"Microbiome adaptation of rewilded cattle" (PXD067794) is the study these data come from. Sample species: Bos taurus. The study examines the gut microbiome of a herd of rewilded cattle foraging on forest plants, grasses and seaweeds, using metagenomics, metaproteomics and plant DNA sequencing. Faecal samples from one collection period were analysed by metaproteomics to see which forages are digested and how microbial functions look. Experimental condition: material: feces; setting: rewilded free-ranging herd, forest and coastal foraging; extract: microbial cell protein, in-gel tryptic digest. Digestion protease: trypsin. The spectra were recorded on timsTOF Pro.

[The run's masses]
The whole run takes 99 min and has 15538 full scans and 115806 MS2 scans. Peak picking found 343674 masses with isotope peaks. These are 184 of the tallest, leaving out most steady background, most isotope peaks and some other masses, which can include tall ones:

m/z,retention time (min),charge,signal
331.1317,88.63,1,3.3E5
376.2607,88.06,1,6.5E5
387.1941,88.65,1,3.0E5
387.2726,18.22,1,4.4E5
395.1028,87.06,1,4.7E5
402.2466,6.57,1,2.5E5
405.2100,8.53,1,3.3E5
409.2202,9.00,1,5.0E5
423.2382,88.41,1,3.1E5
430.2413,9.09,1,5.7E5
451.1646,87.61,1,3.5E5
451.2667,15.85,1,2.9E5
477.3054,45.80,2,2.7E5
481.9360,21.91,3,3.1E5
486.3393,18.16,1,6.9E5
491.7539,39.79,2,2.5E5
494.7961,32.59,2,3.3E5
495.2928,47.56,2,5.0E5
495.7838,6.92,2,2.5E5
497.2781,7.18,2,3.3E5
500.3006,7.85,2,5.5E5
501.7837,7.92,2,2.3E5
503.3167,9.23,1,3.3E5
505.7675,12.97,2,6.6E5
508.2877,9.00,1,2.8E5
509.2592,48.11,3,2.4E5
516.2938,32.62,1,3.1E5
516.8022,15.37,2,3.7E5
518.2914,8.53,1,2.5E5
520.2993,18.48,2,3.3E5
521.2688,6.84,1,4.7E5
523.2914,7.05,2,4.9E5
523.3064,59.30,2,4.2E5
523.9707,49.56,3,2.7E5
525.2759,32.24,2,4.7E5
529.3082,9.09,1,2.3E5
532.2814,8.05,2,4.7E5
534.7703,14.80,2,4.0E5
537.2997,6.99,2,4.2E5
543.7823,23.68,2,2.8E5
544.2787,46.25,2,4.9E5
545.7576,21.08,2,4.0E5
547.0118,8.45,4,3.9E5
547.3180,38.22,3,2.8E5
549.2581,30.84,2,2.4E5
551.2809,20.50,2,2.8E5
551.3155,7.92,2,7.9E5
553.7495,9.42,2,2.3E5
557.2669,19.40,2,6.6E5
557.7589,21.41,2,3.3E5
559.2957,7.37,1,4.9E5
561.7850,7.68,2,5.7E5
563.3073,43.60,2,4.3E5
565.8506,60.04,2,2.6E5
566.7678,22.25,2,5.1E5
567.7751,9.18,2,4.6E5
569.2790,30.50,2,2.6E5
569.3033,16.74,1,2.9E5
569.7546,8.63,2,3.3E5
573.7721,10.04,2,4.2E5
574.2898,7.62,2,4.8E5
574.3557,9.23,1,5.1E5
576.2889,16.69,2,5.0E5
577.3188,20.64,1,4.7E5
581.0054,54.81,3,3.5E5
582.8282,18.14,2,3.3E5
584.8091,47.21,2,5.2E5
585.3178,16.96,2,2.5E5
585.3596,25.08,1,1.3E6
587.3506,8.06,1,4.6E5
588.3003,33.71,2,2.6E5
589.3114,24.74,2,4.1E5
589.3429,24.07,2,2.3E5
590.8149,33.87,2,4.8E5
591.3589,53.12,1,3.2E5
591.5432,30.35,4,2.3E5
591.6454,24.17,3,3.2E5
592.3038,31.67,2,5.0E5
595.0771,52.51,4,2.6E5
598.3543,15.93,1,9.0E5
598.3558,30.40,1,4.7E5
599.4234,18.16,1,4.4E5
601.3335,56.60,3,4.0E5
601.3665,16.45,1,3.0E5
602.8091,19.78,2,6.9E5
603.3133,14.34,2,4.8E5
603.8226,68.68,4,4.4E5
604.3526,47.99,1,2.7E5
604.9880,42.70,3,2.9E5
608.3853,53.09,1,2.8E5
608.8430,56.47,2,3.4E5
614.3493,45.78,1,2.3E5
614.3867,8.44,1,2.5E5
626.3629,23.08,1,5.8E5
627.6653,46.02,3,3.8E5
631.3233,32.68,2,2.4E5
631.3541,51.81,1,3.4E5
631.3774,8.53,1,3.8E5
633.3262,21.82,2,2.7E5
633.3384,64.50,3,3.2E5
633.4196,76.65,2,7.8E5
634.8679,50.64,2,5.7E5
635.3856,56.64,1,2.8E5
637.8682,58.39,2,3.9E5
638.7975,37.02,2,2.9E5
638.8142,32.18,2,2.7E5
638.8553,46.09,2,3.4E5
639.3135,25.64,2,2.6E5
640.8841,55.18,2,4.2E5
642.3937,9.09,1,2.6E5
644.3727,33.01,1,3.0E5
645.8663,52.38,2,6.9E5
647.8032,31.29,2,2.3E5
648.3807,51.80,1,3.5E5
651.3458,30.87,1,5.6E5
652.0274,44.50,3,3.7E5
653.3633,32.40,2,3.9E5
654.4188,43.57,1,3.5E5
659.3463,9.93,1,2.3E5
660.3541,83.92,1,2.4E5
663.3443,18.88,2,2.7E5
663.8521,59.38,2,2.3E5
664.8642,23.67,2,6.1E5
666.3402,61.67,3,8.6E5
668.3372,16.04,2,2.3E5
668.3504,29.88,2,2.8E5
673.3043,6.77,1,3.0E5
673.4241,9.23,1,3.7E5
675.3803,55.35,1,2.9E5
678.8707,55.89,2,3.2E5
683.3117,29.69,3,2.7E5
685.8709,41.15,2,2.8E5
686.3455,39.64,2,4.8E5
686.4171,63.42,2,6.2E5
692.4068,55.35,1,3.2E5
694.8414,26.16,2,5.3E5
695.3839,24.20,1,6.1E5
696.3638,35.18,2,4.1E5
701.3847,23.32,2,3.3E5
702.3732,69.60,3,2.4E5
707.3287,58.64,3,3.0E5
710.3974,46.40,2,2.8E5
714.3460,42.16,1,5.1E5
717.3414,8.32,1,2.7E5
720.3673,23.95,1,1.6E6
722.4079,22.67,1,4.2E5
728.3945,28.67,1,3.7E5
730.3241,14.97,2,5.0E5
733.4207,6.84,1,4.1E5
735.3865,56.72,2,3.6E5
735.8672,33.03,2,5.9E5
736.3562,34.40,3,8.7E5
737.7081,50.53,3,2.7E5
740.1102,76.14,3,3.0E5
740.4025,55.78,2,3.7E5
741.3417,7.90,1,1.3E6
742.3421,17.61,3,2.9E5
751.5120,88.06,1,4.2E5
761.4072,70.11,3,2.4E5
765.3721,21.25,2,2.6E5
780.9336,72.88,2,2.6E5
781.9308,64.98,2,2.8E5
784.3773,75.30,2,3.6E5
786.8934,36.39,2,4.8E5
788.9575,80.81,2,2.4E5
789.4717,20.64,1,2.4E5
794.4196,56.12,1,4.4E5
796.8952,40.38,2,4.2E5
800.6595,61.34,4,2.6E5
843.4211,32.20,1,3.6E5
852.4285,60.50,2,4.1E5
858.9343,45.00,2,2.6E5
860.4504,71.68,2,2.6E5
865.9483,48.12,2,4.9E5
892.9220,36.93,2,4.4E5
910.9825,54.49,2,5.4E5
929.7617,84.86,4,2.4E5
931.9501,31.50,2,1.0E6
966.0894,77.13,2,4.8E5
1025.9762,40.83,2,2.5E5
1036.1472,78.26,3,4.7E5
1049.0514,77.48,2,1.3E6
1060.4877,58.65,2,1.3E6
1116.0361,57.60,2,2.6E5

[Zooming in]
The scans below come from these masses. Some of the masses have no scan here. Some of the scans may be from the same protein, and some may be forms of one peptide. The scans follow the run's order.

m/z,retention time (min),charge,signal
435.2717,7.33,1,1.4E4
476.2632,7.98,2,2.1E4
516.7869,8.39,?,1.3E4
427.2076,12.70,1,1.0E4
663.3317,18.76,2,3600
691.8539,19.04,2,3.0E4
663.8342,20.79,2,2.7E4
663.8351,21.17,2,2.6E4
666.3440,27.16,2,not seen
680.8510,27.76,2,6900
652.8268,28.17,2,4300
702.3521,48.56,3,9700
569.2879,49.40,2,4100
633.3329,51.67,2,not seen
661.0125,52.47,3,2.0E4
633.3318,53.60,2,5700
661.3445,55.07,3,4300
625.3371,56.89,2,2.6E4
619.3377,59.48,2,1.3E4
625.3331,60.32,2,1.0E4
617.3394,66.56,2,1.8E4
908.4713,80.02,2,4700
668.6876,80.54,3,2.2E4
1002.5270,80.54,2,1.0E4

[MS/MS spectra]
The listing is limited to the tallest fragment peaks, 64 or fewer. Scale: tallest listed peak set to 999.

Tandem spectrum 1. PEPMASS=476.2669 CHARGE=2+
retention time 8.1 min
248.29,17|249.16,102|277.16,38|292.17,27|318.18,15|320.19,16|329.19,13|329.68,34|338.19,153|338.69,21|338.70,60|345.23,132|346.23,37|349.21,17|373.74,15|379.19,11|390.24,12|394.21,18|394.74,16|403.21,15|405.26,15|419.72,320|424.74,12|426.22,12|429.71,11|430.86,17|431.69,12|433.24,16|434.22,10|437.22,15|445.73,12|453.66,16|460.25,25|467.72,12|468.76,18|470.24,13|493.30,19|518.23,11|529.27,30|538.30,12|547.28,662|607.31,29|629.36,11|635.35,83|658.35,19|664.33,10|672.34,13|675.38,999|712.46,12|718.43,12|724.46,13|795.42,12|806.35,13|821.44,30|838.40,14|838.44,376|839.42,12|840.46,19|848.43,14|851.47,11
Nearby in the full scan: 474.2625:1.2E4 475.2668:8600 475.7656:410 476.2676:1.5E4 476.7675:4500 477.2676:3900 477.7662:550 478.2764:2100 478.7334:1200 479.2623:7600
Explained peaks: 345.23 -> y3, 460.25 -> y4, 547.28 -> y5, 675.38 -> y6, 338.19 -> y6^2, 838.44 -> y7, 419.72 -> y7^2, 277.16 -> b2, 607.31 -> b5, 664.33 -> b6, 529.27 -> y5-H2O, 658.35 -> y6-NH3, 329.19 -> y6-H2O^2, 329.68 -> y6-NH3^2, 249.16 -> a2, 292.17 -> int. YK, 379.19 -> int. YKS
Best match: IYKSDGIR - 0.99

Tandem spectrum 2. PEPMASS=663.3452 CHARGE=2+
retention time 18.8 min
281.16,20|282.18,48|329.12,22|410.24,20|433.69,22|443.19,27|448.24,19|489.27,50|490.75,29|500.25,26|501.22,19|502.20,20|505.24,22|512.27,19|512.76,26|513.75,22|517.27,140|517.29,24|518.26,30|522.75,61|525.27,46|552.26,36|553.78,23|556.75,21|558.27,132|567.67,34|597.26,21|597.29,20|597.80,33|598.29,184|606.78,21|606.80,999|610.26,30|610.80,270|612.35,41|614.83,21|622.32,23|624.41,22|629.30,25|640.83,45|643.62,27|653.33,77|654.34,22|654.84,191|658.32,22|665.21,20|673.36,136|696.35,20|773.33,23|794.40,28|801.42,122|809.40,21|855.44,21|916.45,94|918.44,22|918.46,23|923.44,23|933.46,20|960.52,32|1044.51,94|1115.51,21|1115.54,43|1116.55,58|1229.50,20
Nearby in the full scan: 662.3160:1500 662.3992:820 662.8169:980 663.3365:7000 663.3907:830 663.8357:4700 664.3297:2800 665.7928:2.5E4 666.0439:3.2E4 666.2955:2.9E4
Explained peaks: 517.27 -> y5, 673.36 -> y7, 801.42 -> y8, 916.45 -> y9, 1044.51 -> y10, 522.75 -> y10^2, 1115.54 -> y11, 558.27 -> y11^2, 606.80 -> y12^2, 282.18 -> b3, 410.24 -> b4, 525.27 -> b5, 653.33 -> b6, 809.40 -> b8, 500.25 -> y5-NH3, 513.75 -> y10-H2O^2, 597.80 -> y12-H2O^2, 598.29 -> y12-NH3^2, 654.34 -> p-H2O^2, 654.84 -> p-NH3^2, 443.19 -> int. AQDQ, 597.26 -> int. PAQDQG, 1116.55 -> y11 isotope
Best match: LPAQDQGVGEGVR - 0.99

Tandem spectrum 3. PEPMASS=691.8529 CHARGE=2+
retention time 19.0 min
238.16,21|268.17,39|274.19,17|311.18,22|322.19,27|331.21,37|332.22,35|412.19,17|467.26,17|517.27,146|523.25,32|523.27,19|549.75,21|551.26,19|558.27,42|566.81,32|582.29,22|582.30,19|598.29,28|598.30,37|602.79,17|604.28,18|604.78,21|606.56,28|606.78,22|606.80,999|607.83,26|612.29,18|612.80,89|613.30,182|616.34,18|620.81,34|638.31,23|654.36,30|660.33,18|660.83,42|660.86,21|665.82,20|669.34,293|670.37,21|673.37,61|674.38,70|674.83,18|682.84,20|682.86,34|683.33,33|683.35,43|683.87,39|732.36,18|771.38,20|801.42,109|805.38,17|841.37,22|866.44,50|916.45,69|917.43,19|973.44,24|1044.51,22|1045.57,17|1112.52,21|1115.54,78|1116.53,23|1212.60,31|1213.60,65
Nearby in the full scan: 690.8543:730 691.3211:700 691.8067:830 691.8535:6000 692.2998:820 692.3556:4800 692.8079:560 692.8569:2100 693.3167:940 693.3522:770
Relative to scan 2, this peptide measures about 57.02 Da heavier. The peaks in common include that scan's y5, y7, y8, y9, y10, y11, y11^2 and y12^2. Shifted by that mass: that scan's b4 to 467.26, b5 to 582.29.
Explained peaks: 274.19 -> y2, 331.21 -> y3, 517.27 -> y5, 616.34 -> y6, 673.37 -> y7, 801.42 -> y8, 916.45 -> y9, 1044.51 -> y10, 1115.54 -> y11, 558.27 -> y11^2, 1212.60 -> y12, 606.80 -> y12^2, 268.17 -> b2, 467.26 -> b4, 582.29 -> b5, 866.44 -> b8, 598.29 -> y12-NH3^2, 682.86 -> p-H2O^2, 683.35 -> p-NH3^2, 412.19 -> int. PAQD
Best match: [Carbamidomethyl]-LPAQDQGVGEGVR - 0.85

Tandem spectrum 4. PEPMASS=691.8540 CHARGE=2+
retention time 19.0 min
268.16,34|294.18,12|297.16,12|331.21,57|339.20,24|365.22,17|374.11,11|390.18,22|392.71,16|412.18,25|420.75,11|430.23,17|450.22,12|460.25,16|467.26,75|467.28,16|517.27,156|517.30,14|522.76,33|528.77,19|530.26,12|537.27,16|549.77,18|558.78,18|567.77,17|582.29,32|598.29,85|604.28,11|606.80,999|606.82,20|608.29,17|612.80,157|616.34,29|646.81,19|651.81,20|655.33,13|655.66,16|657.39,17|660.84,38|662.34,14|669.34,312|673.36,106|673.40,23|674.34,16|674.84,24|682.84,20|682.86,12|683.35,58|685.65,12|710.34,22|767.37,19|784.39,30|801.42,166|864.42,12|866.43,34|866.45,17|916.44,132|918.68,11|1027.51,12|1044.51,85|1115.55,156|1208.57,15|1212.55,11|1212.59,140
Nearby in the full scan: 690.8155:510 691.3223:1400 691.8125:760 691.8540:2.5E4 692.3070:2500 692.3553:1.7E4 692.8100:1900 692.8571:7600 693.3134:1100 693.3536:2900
The same precursor as scan 3 and at about the same time. Recurring here: scan 3's y6, y7, y8, y9, y10, y11, y12 and y12^2.
Explained peaks: 331.21 -> y3, 460.25 -> y4, 517.27 -> y5, 616.34 -> y6, 673.36 -> y7, 801.42 -> y8, 916.44 -> y9, 1044.51 -> y10, 522.76 -> y10^2, 1115.55 -> y11, 1212.59 -> y12, 606.80 -> y12^2, 268.16 -> b2, 339.20 -> b3, 467.26 -> b4, 582.29 -> b5, 710.34 -> b6, 767.37 -> b7, 866.43 -> b8, 1208.57 -> b12, 784.39 -> y8-NH3, 450.22 -> y9-NH3^2, 549.77 -> y11-NH3^2, 598.29 -> y12-NH3^2, 682.86 -> p-H2O^2, 683.35 -> p-NH3^2, 412.18 -> int. PAQD
Best match: [Carbamidomethyl]-LPAQDQGVGEGVR - 0.85

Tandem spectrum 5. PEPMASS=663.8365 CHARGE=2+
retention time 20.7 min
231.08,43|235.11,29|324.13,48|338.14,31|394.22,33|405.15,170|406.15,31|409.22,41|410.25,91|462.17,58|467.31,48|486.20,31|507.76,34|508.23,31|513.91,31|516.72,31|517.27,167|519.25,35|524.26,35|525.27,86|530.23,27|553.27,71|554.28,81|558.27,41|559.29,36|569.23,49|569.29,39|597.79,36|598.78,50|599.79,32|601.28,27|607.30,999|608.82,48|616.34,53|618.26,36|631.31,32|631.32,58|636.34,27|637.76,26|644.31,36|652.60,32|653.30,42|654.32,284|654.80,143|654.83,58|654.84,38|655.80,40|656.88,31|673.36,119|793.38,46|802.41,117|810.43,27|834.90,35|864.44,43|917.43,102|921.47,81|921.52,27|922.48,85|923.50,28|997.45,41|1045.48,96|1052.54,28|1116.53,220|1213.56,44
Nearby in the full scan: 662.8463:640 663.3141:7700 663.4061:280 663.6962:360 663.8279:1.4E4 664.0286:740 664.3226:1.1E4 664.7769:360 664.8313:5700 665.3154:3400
Relative to scan 2, the neutral mass is about 0.98 Da heavier. Recurring here: scan 2's b4, b5, y5 and y7. Moved by the same mass: scan 2's b6 to 654.32, y8 to 802.41, y9 to 917.43, y10 to 1045.48, y11 to 1116.53.
Explained peaks: 517.27 -> y5, 616.34 -> y6, 673.36 -> y7, 802.41 -> y8, 917.43 -> y9, 1045.48 -> y10, 1116.53 -> y11, 1213.56 -> y12, 607.30 -> y12^2, 410.25 -> b4, 525.27 -> b5, 654.32 -> b6, 598.78 -> y12-NH3^2, 508.23 -> b5-NH3, 793.38 -> b8-NH3, 654.83 -> p-H2O^2
Best match: LPAQDQ[Deamidated]GVGEGVR - 0.99

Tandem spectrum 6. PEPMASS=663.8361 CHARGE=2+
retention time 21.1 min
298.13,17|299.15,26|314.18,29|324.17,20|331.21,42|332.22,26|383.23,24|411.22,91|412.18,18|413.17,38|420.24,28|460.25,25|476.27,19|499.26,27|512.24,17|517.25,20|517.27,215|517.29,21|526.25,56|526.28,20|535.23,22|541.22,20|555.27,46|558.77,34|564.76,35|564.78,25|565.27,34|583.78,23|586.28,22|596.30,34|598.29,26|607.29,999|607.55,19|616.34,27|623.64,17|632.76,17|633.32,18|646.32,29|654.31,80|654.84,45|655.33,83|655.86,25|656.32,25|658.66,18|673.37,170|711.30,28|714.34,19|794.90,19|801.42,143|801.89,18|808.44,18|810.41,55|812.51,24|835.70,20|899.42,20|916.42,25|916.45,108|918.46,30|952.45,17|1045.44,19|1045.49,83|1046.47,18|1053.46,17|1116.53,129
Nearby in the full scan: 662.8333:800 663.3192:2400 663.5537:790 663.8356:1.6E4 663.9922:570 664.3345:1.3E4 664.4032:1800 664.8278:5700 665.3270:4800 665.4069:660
Same precursor as scan 5 and at about the same time. A modification may sit on another residue here, which would move the fragments between the two sites. The peaks in common include that scan's b6, y5, y6, y7, y10, y11 and y12^2.
Explained peaks: 331.21 -> y3, 460.25 -> y4, 517.27 -> y5, 616.34 -> y6, 673.37 -> y7, 801.42 -> y8, 916.45 -> y9, 1045.49 -> y10, 1116.53 -> y11, 558.77 -> y11^2, 607.29 -> y12^2, 411.22 -> b4, 526.25 -> b5, 654.31 -> b6, 810.41 -> b8, 314.18 -> y3-NH3, 499.26 -> y5-H2O, 899.42 -> y9-NH3, 598.29 -> y12-H2O^2, 383.23 -> a4, 654.84 -> p-H2O^2, 655.33 -> p-NH3^2, 413.17 -> int. PAQ[Deamidated]D, 541.22 -> int. PAQ[Deamidated]DQ
Best match: LPAQ[Deamidated]DQGVGEGVR - 0.99

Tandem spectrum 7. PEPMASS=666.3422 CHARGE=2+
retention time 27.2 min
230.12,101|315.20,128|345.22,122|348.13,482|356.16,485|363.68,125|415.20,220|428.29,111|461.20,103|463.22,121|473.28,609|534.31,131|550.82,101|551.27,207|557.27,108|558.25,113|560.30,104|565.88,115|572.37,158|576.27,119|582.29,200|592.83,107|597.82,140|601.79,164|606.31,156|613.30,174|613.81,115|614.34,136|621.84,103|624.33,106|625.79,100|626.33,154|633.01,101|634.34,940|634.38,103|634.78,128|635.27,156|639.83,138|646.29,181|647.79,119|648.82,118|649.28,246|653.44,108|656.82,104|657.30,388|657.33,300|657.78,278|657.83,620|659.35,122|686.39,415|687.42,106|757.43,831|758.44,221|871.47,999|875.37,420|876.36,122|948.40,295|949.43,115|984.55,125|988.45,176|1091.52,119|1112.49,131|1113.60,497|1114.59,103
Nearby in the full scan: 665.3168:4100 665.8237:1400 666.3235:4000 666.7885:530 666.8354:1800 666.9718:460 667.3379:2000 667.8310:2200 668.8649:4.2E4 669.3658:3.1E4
Explained peaks: 345.22 -> y3, 473.28 -> y4, 686.39 -> y6, 757.43 -> y7, 871.47 -> y8, 984.55 -> y9, 1113.60 -> y10, 592.83 -> y11^2, 348.13 -> b3, 461.20 -> b4, 646.29 -> b6, 634.34 -> p-CH4SO^2, 657.33 -> p-H2O^2, 657.83 -> p-NH3^2
Best match: M[Oxidation]AT[Formyl]LNANVQVAR - 0.90

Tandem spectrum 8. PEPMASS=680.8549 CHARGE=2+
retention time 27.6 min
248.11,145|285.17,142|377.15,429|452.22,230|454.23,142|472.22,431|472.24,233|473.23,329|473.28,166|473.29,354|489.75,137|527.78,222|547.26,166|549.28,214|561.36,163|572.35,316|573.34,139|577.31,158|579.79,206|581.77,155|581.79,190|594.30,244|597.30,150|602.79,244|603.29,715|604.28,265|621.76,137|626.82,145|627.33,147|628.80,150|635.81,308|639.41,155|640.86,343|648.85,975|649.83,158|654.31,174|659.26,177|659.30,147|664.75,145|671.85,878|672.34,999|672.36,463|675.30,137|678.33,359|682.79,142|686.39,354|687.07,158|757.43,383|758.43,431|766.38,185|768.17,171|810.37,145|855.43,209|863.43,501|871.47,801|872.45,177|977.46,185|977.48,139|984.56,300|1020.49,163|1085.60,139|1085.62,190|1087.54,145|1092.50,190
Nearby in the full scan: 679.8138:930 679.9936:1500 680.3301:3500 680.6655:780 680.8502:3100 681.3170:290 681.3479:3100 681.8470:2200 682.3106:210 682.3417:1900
Against scan 7, the neutral mass is about 29.03 Da heavier. The peaks in common include that scan's y4, y6, y7, y8 and y9. Shifted by that mass: that scan's b3 to 377.15, b6 to 675.30.
Explained peaks: 473.29 -> y4, 572.35 -> y5, 686.39 -> y6, 757.43 -> y7, 871.47 -> y8, 984.56 -> y9, 1085.60 -> y10, 377.15 -> b3, 604.28 -> b5, 675.30 -> b6, 472.22 -> b4-H2O, 248.11 -> a2, 648.85 -> p-CH4SO^2, 671.85 -> p-H2O^2, 672.34 -> p-NH3^2
Best match: [Carbamidomethyl]-M[Oxidation]ATLNANVQVAR - 0.70

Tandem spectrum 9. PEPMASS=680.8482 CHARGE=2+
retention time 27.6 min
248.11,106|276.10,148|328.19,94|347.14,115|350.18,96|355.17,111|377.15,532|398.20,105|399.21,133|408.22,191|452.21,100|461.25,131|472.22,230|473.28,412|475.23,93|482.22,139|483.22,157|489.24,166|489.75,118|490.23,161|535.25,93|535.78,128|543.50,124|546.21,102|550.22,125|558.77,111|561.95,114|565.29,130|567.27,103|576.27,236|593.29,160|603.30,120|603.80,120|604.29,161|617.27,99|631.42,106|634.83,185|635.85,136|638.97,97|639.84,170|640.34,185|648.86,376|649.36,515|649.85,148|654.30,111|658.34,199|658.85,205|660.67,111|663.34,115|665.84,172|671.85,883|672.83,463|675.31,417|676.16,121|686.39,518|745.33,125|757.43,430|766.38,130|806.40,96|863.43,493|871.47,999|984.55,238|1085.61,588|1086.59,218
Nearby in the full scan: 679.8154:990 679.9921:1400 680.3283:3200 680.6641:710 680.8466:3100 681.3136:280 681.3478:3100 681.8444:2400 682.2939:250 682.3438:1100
Explained peaks: 473.28 -> y4, 686.39 -> y6, 757.43 -> y7, 871.47 -> y8, 984.55 -> y9, 1085.61 -> y10, 276.10 -> b2, 377.15 -> b3, 490.23 -> b4, 675.31 -> b6, 472.22 -> b4-H2O, 248.11 -> a2, 648.86 -> p-CH4SO^2, 671.85 -> p-H2O^2, 649.36 -> p-CH4SO^2 isotope
Best match: [Carbamidomethyl]-M[Oxidation]ATLNANVQVAR - 0.35

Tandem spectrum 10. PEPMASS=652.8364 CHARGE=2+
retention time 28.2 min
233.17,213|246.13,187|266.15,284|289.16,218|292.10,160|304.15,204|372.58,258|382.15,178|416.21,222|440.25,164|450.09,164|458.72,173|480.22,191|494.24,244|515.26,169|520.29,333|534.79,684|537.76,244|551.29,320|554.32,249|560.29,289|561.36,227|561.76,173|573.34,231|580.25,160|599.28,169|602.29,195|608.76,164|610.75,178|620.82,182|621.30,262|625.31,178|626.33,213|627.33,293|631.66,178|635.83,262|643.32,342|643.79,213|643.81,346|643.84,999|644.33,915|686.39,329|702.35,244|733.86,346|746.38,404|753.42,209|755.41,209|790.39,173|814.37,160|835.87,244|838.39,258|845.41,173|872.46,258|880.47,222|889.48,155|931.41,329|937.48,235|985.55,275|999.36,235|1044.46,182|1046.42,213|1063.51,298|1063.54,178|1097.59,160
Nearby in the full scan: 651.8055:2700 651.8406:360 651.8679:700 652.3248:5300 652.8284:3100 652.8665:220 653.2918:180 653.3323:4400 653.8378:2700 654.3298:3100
Explained peaks: 686.39 -> y6, 872.46 -> y8, 985.55 -> y9, 534.79 -> y10-H2O^2, 814.37 -> b8-H2O, 643.84 -> p-H2O^2, 644.33 -> p-NH3^2
Best match: M[Oxidation]ATLN[Deamidated]ANVQVAR - 0.20 or M[Oxidation]ATLNANVQ[Deamidated]VAR - 0.10
Positional isomers that this scan does not fully resolve.

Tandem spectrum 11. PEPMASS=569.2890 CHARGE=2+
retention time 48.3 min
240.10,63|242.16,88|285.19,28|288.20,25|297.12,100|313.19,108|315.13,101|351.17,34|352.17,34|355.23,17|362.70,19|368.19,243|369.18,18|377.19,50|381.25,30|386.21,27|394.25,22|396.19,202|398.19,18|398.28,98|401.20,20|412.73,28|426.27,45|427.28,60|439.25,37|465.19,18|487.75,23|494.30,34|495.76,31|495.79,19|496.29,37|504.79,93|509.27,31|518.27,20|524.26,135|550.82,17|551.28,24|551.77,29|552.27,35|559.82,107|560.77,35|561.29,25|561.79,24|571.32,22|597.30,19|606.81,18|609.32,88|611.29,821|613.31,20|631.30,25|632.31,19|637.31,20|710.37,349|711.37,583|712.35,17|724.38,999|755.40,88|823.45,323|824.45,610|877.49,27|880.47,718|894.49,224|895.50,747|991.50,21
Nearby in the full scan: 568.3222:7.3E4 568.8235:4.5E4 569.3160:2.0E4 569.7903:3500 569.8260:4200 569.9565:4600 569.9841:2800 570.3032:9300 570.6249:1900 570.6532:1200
Explained peaks: 377.19 -> y2, 524.26 -> y3, 611.29 -> y4, 724.38 -> y5, 362.70 -> y5^2, 823.45 -> y6, 880.47 -> y7, 315.13 -> b3, 991.50 -> y8-NH3, 495.76 -> y8-H2O^2, 240.10 -> b2-H2O, 297.12 -> b3-H2O, 396.19 -> b4-H2O, 509.27 -> b5-H2O, 597.30 -> b6-NH3, 560.77 -> p-NH3^2
Best match: EQGVLSFW[Oxidation]R - 0.75

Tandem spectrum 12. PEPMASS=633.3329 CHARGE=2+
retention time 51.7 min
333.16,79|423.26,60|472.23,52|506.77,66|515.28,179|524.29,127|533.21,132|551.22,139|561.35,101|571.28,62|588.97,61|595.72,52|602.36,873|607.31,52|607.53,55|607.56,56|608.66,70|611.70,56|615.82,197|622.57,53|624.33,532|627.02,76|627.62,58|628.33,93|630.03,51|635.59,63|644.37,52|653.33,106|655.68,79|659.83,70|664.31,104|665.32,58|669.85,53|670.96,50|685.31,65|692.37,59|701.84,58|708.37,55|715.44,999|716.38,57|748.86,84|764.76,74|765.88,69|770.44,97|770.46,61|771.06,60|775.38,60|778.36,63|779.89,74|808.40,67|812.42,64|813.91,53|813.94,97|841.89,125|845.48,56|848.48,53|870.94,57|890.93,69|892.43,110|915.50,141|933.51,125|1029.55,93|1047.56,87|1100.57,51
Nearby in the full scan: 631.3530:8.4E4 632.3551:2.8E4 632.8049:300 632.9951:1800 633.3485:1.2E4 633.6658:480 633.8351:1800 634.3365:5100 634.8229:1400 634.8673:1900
Explained peaks: 602.36 -> y5, 715.44 -> y6, 933.51 -> y7, 1047.56 -> y8, 524.29 -> y8^2, 333.16 -> b3, 551.22 -> b4, 664.31 -> b5, 778.36 -> b6, 915.50 -> y7-H2O, 1029.55 -> y8-H2O, 515.28 -> y8-H2O^2, 1100.57 -> y9-H2O, 533.21 -> b4-H2O, 624.33 -> p-H2O^2
Best match: FANW[Dioxidation]INSIIR - 0.90

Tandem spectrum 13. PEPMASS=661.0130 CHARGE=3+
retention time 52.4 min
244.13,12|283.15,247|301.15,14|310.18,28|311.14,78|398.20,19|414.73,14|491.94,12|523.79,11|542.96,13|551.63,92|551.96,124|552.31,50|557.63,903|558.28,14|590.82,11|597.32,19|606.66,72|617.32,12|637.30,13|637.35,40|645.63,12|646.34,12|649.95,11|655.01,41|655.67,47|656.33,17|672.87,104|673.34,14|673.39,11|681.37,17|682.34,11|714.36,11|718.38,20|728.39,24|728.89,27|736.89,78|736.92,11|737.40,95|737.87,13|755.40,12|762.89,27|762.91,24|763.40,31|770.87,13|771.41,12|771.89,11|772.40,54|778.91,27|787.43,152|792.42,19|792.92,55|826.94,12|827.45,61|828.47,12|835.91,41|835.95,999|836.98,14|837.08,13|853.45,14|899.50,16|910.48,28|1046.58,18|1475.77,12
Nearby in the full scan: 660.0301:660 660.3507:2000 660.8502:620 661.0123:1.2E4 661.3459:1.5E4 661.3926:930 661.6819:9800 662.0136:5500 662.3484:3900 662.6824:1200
Explained peaks: 310.18 -> y2, 828.47 -> y6, 414.73 -> y6^2, 899.50 -> y7, 1046.58 -> y8, 523.79 -> y8^2, 637.35 -> y10^2, 672.87 -> y11^2, 736.89 -> y12^2, 787.43 -> y13^2, 835.95 -> y14^2, 557.63 -> y14^3, 606.66 -> y15^3, 311.14 -> b2, 637.30 -> b5, 728.39 -> y12-NH3^2, 778.91 -> y13-NH3^2, 826.94 -> y14-H2O^2, 827.45 -> y14-NH3^2, 283.15 -> a2, 655.01 -> p-H2O^3, 244.13 -> int. KD, 398.20 -> int. PTQA, 728.89 -> y12-NH3^2 isotope, 737.40 -> y12^2 isotope
Best match: YFPTQALNFAFKDKYK - 0.99

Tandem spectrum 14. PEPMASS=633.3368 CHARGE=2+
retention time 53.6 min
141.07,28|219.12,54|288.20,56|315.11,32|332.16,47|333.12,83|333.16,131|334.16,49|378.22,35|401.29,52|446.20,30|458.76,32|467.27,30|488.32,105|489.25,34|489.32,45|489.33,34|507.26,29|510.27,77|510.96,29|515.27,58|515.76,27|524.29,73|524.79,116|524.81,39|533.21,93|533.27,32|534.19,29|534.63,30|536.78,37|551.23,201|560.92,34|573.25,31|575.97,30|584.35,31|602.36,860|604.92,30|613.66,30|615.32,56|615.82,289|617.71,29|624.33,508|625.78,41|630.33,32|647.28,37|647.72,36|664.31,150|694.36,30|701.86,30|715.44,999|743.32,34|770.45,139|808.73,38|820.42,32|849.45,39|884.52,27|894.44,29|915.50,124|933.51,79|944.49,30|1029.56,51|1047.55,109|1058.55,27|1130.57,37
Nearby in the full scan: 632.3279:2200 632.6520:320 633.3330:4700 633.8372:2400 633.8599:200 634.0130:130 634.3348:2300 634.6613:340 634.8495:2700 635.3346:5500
The same precursor as scan 12, but 2 min later. Shared peaks include scan 12's b3, b4, b5, y5, y6, y7, y8 and y8^2.
Explained peaks: 288.20 -> y2, 401.29 -> y3, 488.32 -> y4, 602.36 -> y5, 715.44 -> y6, 933.51 -> y7, 1047.55 -> y8, 524.29 -> y8^2, 219.12 -> b2, 333.16 -> b3, 551.23 -> b4, 664.31 -> b5, 584.35 -> y5-H2O, 915.50 -> y7-H2O, 458.76 -> y7-NH3^2, 1029.56 -> y8-H2O, 515.27 -> y8-H2O^2, 515.76 -> y8-NH3^2, 533.21 -> b4-H2O, 534.19 -> b4-NH3, 647.28 -> b5-NH3, 624.33 -> p-H2O^2, 332.16 -> int. W[Dioxidation]I, 333.12 -> int. NW[Dioxidation], 446.20 -> int. NW[Dioxidation]I
Best match: FANW[Dioxidation]INSIIR - 0.90

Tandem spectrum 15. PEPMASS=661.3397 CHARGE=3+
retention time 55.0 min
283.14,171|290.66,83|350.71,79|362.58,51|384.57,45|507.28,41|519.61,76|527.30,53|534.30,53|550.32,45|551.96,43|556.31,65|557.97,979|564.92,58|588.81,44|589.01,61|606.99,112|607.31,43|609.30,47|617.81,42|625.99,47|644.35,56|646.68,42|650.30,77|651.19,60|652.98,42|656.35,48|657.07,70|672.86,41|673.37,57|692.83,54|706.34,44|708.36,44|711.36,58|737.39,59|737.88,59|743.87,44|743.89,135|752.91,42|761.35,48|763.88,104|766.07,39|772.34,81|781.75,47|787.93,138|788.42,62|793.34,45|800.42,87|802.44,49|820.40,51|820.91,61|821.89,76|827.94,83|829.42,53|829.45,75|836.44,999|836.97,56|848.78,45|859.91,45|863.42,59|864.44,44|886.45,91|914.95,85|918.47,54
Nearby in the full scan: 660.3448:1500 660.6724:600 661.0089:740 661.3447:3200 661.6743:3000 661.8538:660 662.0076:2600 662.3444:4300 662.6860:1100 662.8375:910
Explained peaks: no assignments
Best match: unidentified

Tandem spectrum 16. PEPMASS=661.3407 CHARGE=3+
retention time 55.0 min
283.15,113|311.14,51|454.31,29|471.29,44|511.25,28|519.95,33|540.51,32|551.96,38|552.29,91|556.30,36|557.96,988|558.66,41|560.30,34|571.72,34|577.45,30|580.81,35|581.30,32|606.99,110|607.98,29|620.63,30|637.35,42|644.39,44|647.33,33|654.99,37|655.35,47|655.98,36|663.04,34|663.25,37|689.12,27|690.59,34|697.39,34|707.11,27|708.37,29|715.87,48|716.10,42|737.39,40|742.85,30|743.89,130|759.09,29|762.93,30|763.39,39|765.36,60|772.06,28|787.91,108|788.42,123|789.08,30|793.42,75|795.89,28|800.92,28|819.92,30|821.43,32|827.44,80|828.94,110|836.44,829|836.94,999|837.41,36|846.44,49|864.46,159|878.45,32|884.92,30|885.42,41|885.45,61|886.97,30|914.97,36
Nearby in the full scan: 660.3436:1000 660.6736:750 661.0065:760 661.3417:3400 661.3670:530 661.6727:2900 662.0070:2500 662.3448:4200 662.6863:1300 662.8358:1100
Explained peaks: no assignments
Best match: unidentified

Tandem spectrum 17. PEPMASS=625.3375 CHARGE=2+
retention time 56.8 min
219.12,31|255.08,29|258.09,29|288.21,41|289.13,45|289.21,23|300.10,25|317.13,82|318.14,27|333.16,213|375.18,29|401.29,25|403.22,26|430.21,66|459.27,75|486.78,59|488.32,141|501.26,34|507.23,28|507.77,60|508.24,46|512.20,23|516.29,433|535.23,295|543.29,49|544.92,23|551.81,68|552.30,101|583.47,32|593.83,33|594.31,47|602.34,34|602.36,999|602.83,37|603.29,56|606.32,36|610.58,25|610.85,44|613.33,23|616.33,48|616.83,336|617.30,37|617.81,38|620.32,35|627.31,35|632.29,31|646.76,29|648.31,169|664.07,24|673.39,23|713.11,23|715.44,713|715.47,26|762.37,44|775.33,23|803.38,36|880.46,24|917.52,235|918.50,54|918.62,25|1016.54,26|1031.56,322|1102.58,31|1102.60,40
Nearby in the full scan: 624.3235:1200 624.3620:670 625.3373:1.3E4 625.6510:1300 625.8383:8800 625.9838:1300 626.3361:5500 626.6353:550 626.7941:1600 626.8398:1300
Relative to scan 12, this peptide measures about 15.99 Da lighter. Shared peaks include scan 12's b3, y5 and y6. Shifted by that mass, divided by the ion's charge: that scan's b4 to 535.23, b5 to 648.31, y7 to 917.52, y8 to 1031.56, y8^2 to 516.29.
Explained peaks: 288.21 -> y2, 401.29 -> y3, 488.32 -> y4, 602.36 -> y5, 715.44 -> y6, 917.52 -> y7, 459.27 -> y7^2, 1031.56 -> y8, 516.29 -> y8^2, 1102.60 -> y9, 551.81 -> y9^2, 333.16 -> b3, 535.23 -> b4, 648.31 -> b5, 507.77 -> y8-NH3^2, 543.29 -> y9-NH3^2, 507.23 -> a4, 620.32 -> a5, 616.33 -> p-H2O^2, 616.83 -> p-NH3^2, 289.13 -> int. NW[Oxidation]-CO, 317.13 -> int. NW[Oxidation], 430.21 -> int. NW[Oxidation]I
Best match: FANW[Oxidation]INSIIR - 0.90

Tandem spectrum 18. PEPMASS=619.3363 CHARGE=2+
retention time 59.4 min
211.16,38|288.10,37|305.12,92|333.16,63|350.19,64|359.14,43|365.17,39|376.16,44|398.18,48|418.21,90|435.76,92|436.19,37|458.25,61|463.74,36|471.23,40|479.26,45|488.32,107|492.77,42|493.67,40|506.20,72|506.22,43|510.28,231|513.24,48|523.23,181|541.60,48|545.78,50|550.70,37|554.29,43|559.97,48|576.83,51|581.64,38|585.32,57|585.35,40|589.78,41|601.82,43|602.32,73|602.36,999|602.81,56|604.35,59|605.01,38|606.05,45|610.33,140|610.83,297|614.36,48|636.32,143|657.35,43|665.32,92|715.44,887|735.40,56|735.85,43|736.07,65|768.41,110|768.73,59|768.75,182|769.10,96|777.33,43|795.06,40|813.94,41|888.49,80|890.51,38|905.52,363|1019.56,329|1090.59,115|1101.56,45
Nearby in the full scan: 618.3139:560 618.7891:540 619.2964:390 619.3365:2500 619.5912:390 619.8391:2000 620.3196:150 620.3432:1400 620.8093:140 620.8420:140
Compared with scan 17, this peptide measures about 12.00 Da lighter. Recurring here: scan 17's b3, y4, y5 and y6. Moved by the same mass, divided by the ion's charge: scan 17's b4 to 523.23, b5 to 636.32, y7 to 905.52, y8 to 1019.56, y8^2 to 510.28.
Explained peaks: 488.32 -> y4, 602.36 -> y5, 715.44 -> y6, 905.52 -> y7, 1019.56 -> y8, 510.28 -> y8^2, 1090.59 -> y9, 333.16 -> b3, 523.23 -> b4, 636.32 -> b5, 888.49 -> y7-NH3, 506.20 -> b4-NH3, 610.33 -> p-H2O^2, 610.83 -> p-NH3^2, 305.12 -> int. NW[Trp->Kynurenin], 376.16 -> int. ANW[Trp->Kynurenin]
Best match: FANW[Trp->Kynurenin]INSIIR - 0.90

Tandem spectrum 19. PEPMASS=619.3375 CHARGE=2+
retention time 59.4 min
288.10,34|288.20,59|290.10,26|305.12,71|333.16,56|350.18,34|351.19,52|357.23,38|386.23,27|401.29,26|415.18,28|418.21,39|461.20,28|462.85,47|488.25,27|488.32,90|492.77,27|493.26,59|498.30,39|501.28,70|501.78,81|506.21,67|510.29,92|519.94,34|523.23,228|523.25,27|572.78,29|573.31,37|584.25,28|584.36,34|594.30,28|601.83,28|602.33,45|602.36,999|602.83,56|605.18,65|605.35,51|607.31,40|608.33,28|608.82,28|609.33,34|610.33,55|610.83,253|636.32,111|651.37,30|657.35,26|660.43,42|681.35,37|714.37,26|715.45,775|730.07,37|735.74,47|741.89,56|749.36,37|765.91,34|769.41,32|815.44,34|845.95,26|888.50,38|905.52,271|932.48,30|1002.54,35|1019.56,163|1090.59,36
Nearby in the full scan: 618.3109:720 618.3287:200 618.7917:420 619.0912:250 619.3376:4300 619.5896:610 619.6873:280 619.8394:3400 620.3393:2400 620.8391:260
Same precursor as scan 18 and at about the same time. Shared peaks include that scan's b5, y4, y5, y6, y7, y8, y8^2 and y9.
Explained peaks: 288.20 -> y2, 401.29 -> y3, 488.32 -> y4, 602.36 -> y5, 715.45 -> y6, 905.52 -> y7, 1019.56 -> y8, 510.29 -> y8^2, 1090.59 -> y9, 333.16 -> b3, 523.23 -> b4, 636.32 -> b5, 584.36 -> y5-H2O, 888.50 -> y7-NH3, 1002.54 -> y8-NH3, 501.28 -> y8-H2O^2, 501.78 -> y8-NH3^2, 506.21 -> b4-NH3, 932.48 -> b8-H2O, 610.33 -> p-H2O^2, 610.83 -> p-NH3^2, 305.12 -> int. NW[Trp->Kynurenin], 418.21 -> int. NW[Trp->Kynurenin]I
Best match: FANW[Trp->Kynurenin]INSIIR - 0.90

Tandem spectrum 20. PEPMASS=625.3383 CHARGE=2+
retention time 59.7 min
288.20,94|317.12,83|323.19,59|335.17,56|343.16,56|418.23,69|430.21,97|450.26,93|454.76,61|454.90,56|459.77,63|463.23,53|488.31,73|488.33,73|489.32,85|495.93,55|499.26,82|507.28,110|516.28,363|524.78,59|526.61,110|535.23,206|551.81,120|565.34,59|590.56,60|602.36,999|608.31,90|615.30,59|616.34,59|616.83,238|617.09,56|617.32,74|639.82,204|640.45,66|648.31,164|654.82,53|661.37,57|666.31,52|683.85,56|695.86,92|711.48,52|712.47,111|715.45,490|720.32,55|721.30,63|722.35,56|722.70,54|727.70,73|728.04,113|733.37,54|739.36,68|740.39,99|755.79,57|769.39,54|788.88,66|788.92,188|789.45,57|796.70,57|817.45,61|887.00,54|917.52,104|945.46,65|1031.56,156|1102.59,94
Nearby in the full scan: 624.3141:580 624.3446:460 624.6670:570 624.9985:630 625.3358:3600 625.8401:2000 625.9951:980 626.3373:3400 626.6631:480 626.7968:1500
The same precursor as scan 17, but 3 min later. The peaks in common include that scan's y2, y5, y6, y7, y8, y8^2, y9 and y9^2.
Explained peaks: 288.20 -> y2, 602.36 -> y5, 715.45 -> y6, 917.52 -> y7, 1031.56 -> y8, 516.28 -> y8^2, 1102.59 -> y9, 551.81 -> y9^2, 535.23 -> b4, 648.31 -> b5, 450.26 -> y7-H2O^2, 507.28 -> y8-H2O^2, 945.46 -> b8-NH3, 616.34 -> p-H2O^2, 616.83 -> p-NH3^2, 317.12 -> int. NW[Oxidation], 430.21 -> int. NW[Oxidation]I
Best match: FANW[Oxidation]INSIIR - 0.90

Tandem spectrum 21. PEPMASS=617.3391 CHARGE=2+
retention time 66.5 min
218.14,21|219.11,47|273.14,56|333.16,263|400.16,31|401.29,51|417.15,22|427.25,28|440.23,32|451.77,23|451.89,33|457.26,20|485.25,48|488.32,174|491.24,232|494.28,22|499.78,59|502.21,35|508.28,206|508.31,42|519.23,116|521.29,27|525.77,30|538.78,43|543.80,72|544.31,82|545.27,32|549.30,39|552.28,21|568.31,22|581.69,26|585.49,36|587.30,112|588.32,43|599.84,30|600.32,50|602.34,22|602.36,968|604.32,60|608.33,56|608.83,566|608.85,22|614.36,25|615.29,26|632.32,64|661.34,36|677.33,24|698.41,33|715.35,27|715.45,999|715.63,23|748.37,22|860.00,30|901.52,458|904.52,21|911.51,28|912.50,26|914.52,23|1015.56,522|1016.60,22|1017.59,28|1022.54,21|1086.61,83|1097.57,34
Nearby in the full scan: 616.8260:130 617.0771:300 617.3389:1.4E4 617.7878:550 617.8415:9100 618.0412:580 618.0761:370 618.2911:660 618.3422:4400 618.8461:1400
Against scan 18, this peptide measures about 3.99 Da lighter. The peaks in common include that scan's b3, y4, y5 and y6. Moved by the same mass, divided by the ion's charge: scan 18's b4 to 519.23, b5 to 632.32, y7 to 901.52, y8 to 1015.56, y8^2 to 508.28.
Explained peaks: 401.29 -> y3, 488.32 -> y4, 602.36 -> y5, 715.45 -> y6, 901.52 -> y7, 1015.56 -> y8, 508.28 -> y8^2, 1086.61 -> y9, 543.80 -> y9^2, 219.11 -> b2, 333.16 -> b3, 519.23 -> b4, 632.32 -> b5, 698.41 -> y6-NH3, 499.78 -> y8-NH3^2, 502.21 -> b4-NH3, 615.29 -> b5-NH3, 491.24 -> a4, 604.32 -> a5, 608.33 -> p-H2O^2, 608.83 -> p-NH3^2, 485.25 -> int. ANWI, 544.31 -> y9^2 isotope
Best match: FANWINSIIR - 0.99

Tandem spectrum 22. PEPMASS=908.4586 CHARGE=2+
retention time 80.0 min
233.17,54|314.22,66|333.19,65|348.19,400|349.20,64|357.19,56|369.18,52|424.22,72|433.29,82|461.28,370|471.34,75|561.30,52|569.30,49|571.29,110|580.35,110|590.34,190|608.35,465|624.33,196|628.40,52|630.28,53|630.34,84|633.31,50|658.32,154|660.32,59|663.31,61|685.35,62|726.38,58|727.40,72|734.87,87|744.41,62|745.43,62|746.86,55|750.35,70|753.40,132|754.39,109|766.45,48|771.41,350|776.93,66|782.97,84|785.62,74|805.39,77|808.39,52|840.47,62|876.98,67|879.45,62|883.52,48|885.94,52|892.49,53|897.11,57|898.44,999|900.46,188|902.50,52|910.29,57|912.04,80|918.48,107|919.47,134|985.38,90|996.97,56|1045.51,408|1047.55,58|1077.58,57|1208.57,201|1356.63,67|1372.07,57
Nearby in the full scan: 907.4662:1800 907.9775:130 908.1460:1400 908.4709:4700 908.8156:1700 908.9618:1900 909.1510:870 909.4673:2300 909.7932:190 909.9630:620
Explained peaks: 333.19 -> y3, 898.44 -> y8, 1045.51 -> y9, 1208.57 -> y10, 734.87 -> y12^2, 808.39 -> y13^2, 348.19 -> b3, 461.28 -> b4, 608.35 -> b5, 771.41 -> b6, 918.48 -> b7, 590.34 -> b5-H2O, 753.40 -> b6-H2O, 900.46 -> b7-H2O, 580.35 -> a5, 424.22 -> int. LFY, 571.29 -> int. FLFY
Best match: SLFLFYFPAAYYASR - 0.99

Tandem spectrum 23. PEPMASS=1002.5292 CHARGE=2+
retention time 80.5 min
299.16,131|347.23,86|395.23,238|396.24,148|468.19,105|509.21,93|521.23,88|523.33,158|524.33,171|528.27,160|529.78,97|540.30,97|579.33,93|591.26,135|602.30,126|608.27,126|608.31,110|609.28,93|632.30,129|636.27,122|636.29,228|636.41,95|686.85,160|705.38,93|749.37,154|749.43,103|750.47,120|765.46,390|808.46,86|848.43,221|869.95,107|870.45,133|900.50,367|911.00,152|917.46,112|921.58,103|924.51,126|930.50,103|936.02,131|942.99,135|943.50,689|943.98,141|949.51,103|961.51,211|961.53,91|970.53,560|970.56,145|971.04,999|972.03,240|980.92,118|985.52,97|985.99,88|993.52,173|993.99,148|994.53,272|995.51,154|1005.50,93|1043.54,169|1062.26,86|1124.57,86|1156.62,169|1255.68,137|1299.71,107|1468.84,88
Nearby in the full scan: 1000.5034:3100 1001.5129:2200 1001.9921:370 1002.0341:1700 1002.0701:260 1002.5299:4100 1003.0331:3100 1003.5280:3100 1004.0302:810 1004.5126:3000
Explained peaks: 395.23 -> y3, 523.33 -> y4, 636.41 -> y5, 765.46 -> y6, 1043.54 -> y8, 1156.62 -> y9, 1255.68 -> y10, 900.50 -> y16^2, 636.29 -> b7, 749.37 -> b8, 848.43 -> b9, 961.53 -> b10, 1124.57 -> b11, 942.99 -> b17^2, 943.50 -> b10-H2O, 970.53 -> p-CH4SO^2, 993.52 -> p-H2O^2, 971.04 -> p-CH4SO^2 isotope
Best match: GM[Oxidation]GGAFVLVLYDEIKKFT - 0.99

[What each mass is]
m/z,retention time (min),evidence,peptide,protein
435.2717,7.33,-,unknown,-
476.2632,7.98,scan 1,IYKSDGIR,SLC25A5
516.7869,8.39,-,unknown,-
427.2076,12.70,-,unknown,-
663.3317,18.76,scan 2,LPAQDQGVGEGVR,ELANE
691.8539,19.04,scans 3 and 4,[Carbamidomethyl]-LPAQDQGVGEGVR,ELANE
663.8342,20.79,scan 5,LPAQDQ[Deamidated]GVGEGVR,ELANE
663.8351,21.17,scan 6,LPAQ[Deamidated]DQGVGEGVR,ELANE
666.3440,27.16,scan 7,M[Oxidation]AT[Formyl]LNANVQVAR,ELANE
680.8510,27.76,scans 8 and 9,[Carbamidomethyl]-M[Oxidation]ATLNANVQVAR (uncertain),"ELANE, if the peptide is right"
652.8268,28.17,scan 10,M[Oxidation]ATLN[Deamidated]ANVQVAR (only a guess),"ELANE, if the peptide is right"
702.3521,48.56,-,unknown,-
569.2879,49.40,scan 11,EQGVLSFW[Oxidation]R (uncertain),"SLC25A5 (or a close relative), if the peptide is right"
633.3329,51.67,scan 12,FANW[Dioxidation]INSIIR,ELANE
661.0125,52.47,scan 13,YFPTQALNFAFKDKYK,SLC25A5 (or a close relative)
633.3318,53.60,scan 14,FANW[Dioxidation]INSIIR,ELANE
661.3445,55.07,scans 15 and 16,unknown,-
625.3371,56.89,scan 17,FANW[Oxidation]INSIIR,ELANE
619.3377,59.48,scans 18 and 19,FANW[Trp->Kynurenin]INSIIR,ELANE
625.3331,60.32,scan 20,FANW[Oxidation]INSIIR,ELANE
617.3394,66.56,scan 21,FANWINSIIR,ELANE
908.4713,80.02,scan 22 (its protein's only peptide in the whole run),SLFLFYFPAAYYASR,G6PC3 (rests on one peptide)
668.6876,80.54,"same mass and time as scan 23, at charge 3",GM[Oxidation]GGAFVLVLYDEIKKFT,SLC25A5
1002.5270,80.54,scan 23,GM[Oxidation]GGAFVLVLYDEIKKFT,SLC25A5

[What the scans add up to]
- Scans 1, 13 and 23: 3 peptides of ADP/ATP translocase 2 (SLC25A5, Q8SQH5). These scans cover residues 81-96, 164-171 and 281-298 of its 298 residues. 1 of the peptides could also come from a close relative. Scan 11 may belong here too.
- Scans 2, 3, 4, 5, 6, 7, 12, 14, 17, 18, 19, 20 and 21: 3 peptides of Elastase, neutrophil expressed (ELANE, G3MWP1). These scans cover residues 126-150 and 238-247 of its 284 residues. Scans 8, 9 and 10 may belong here too.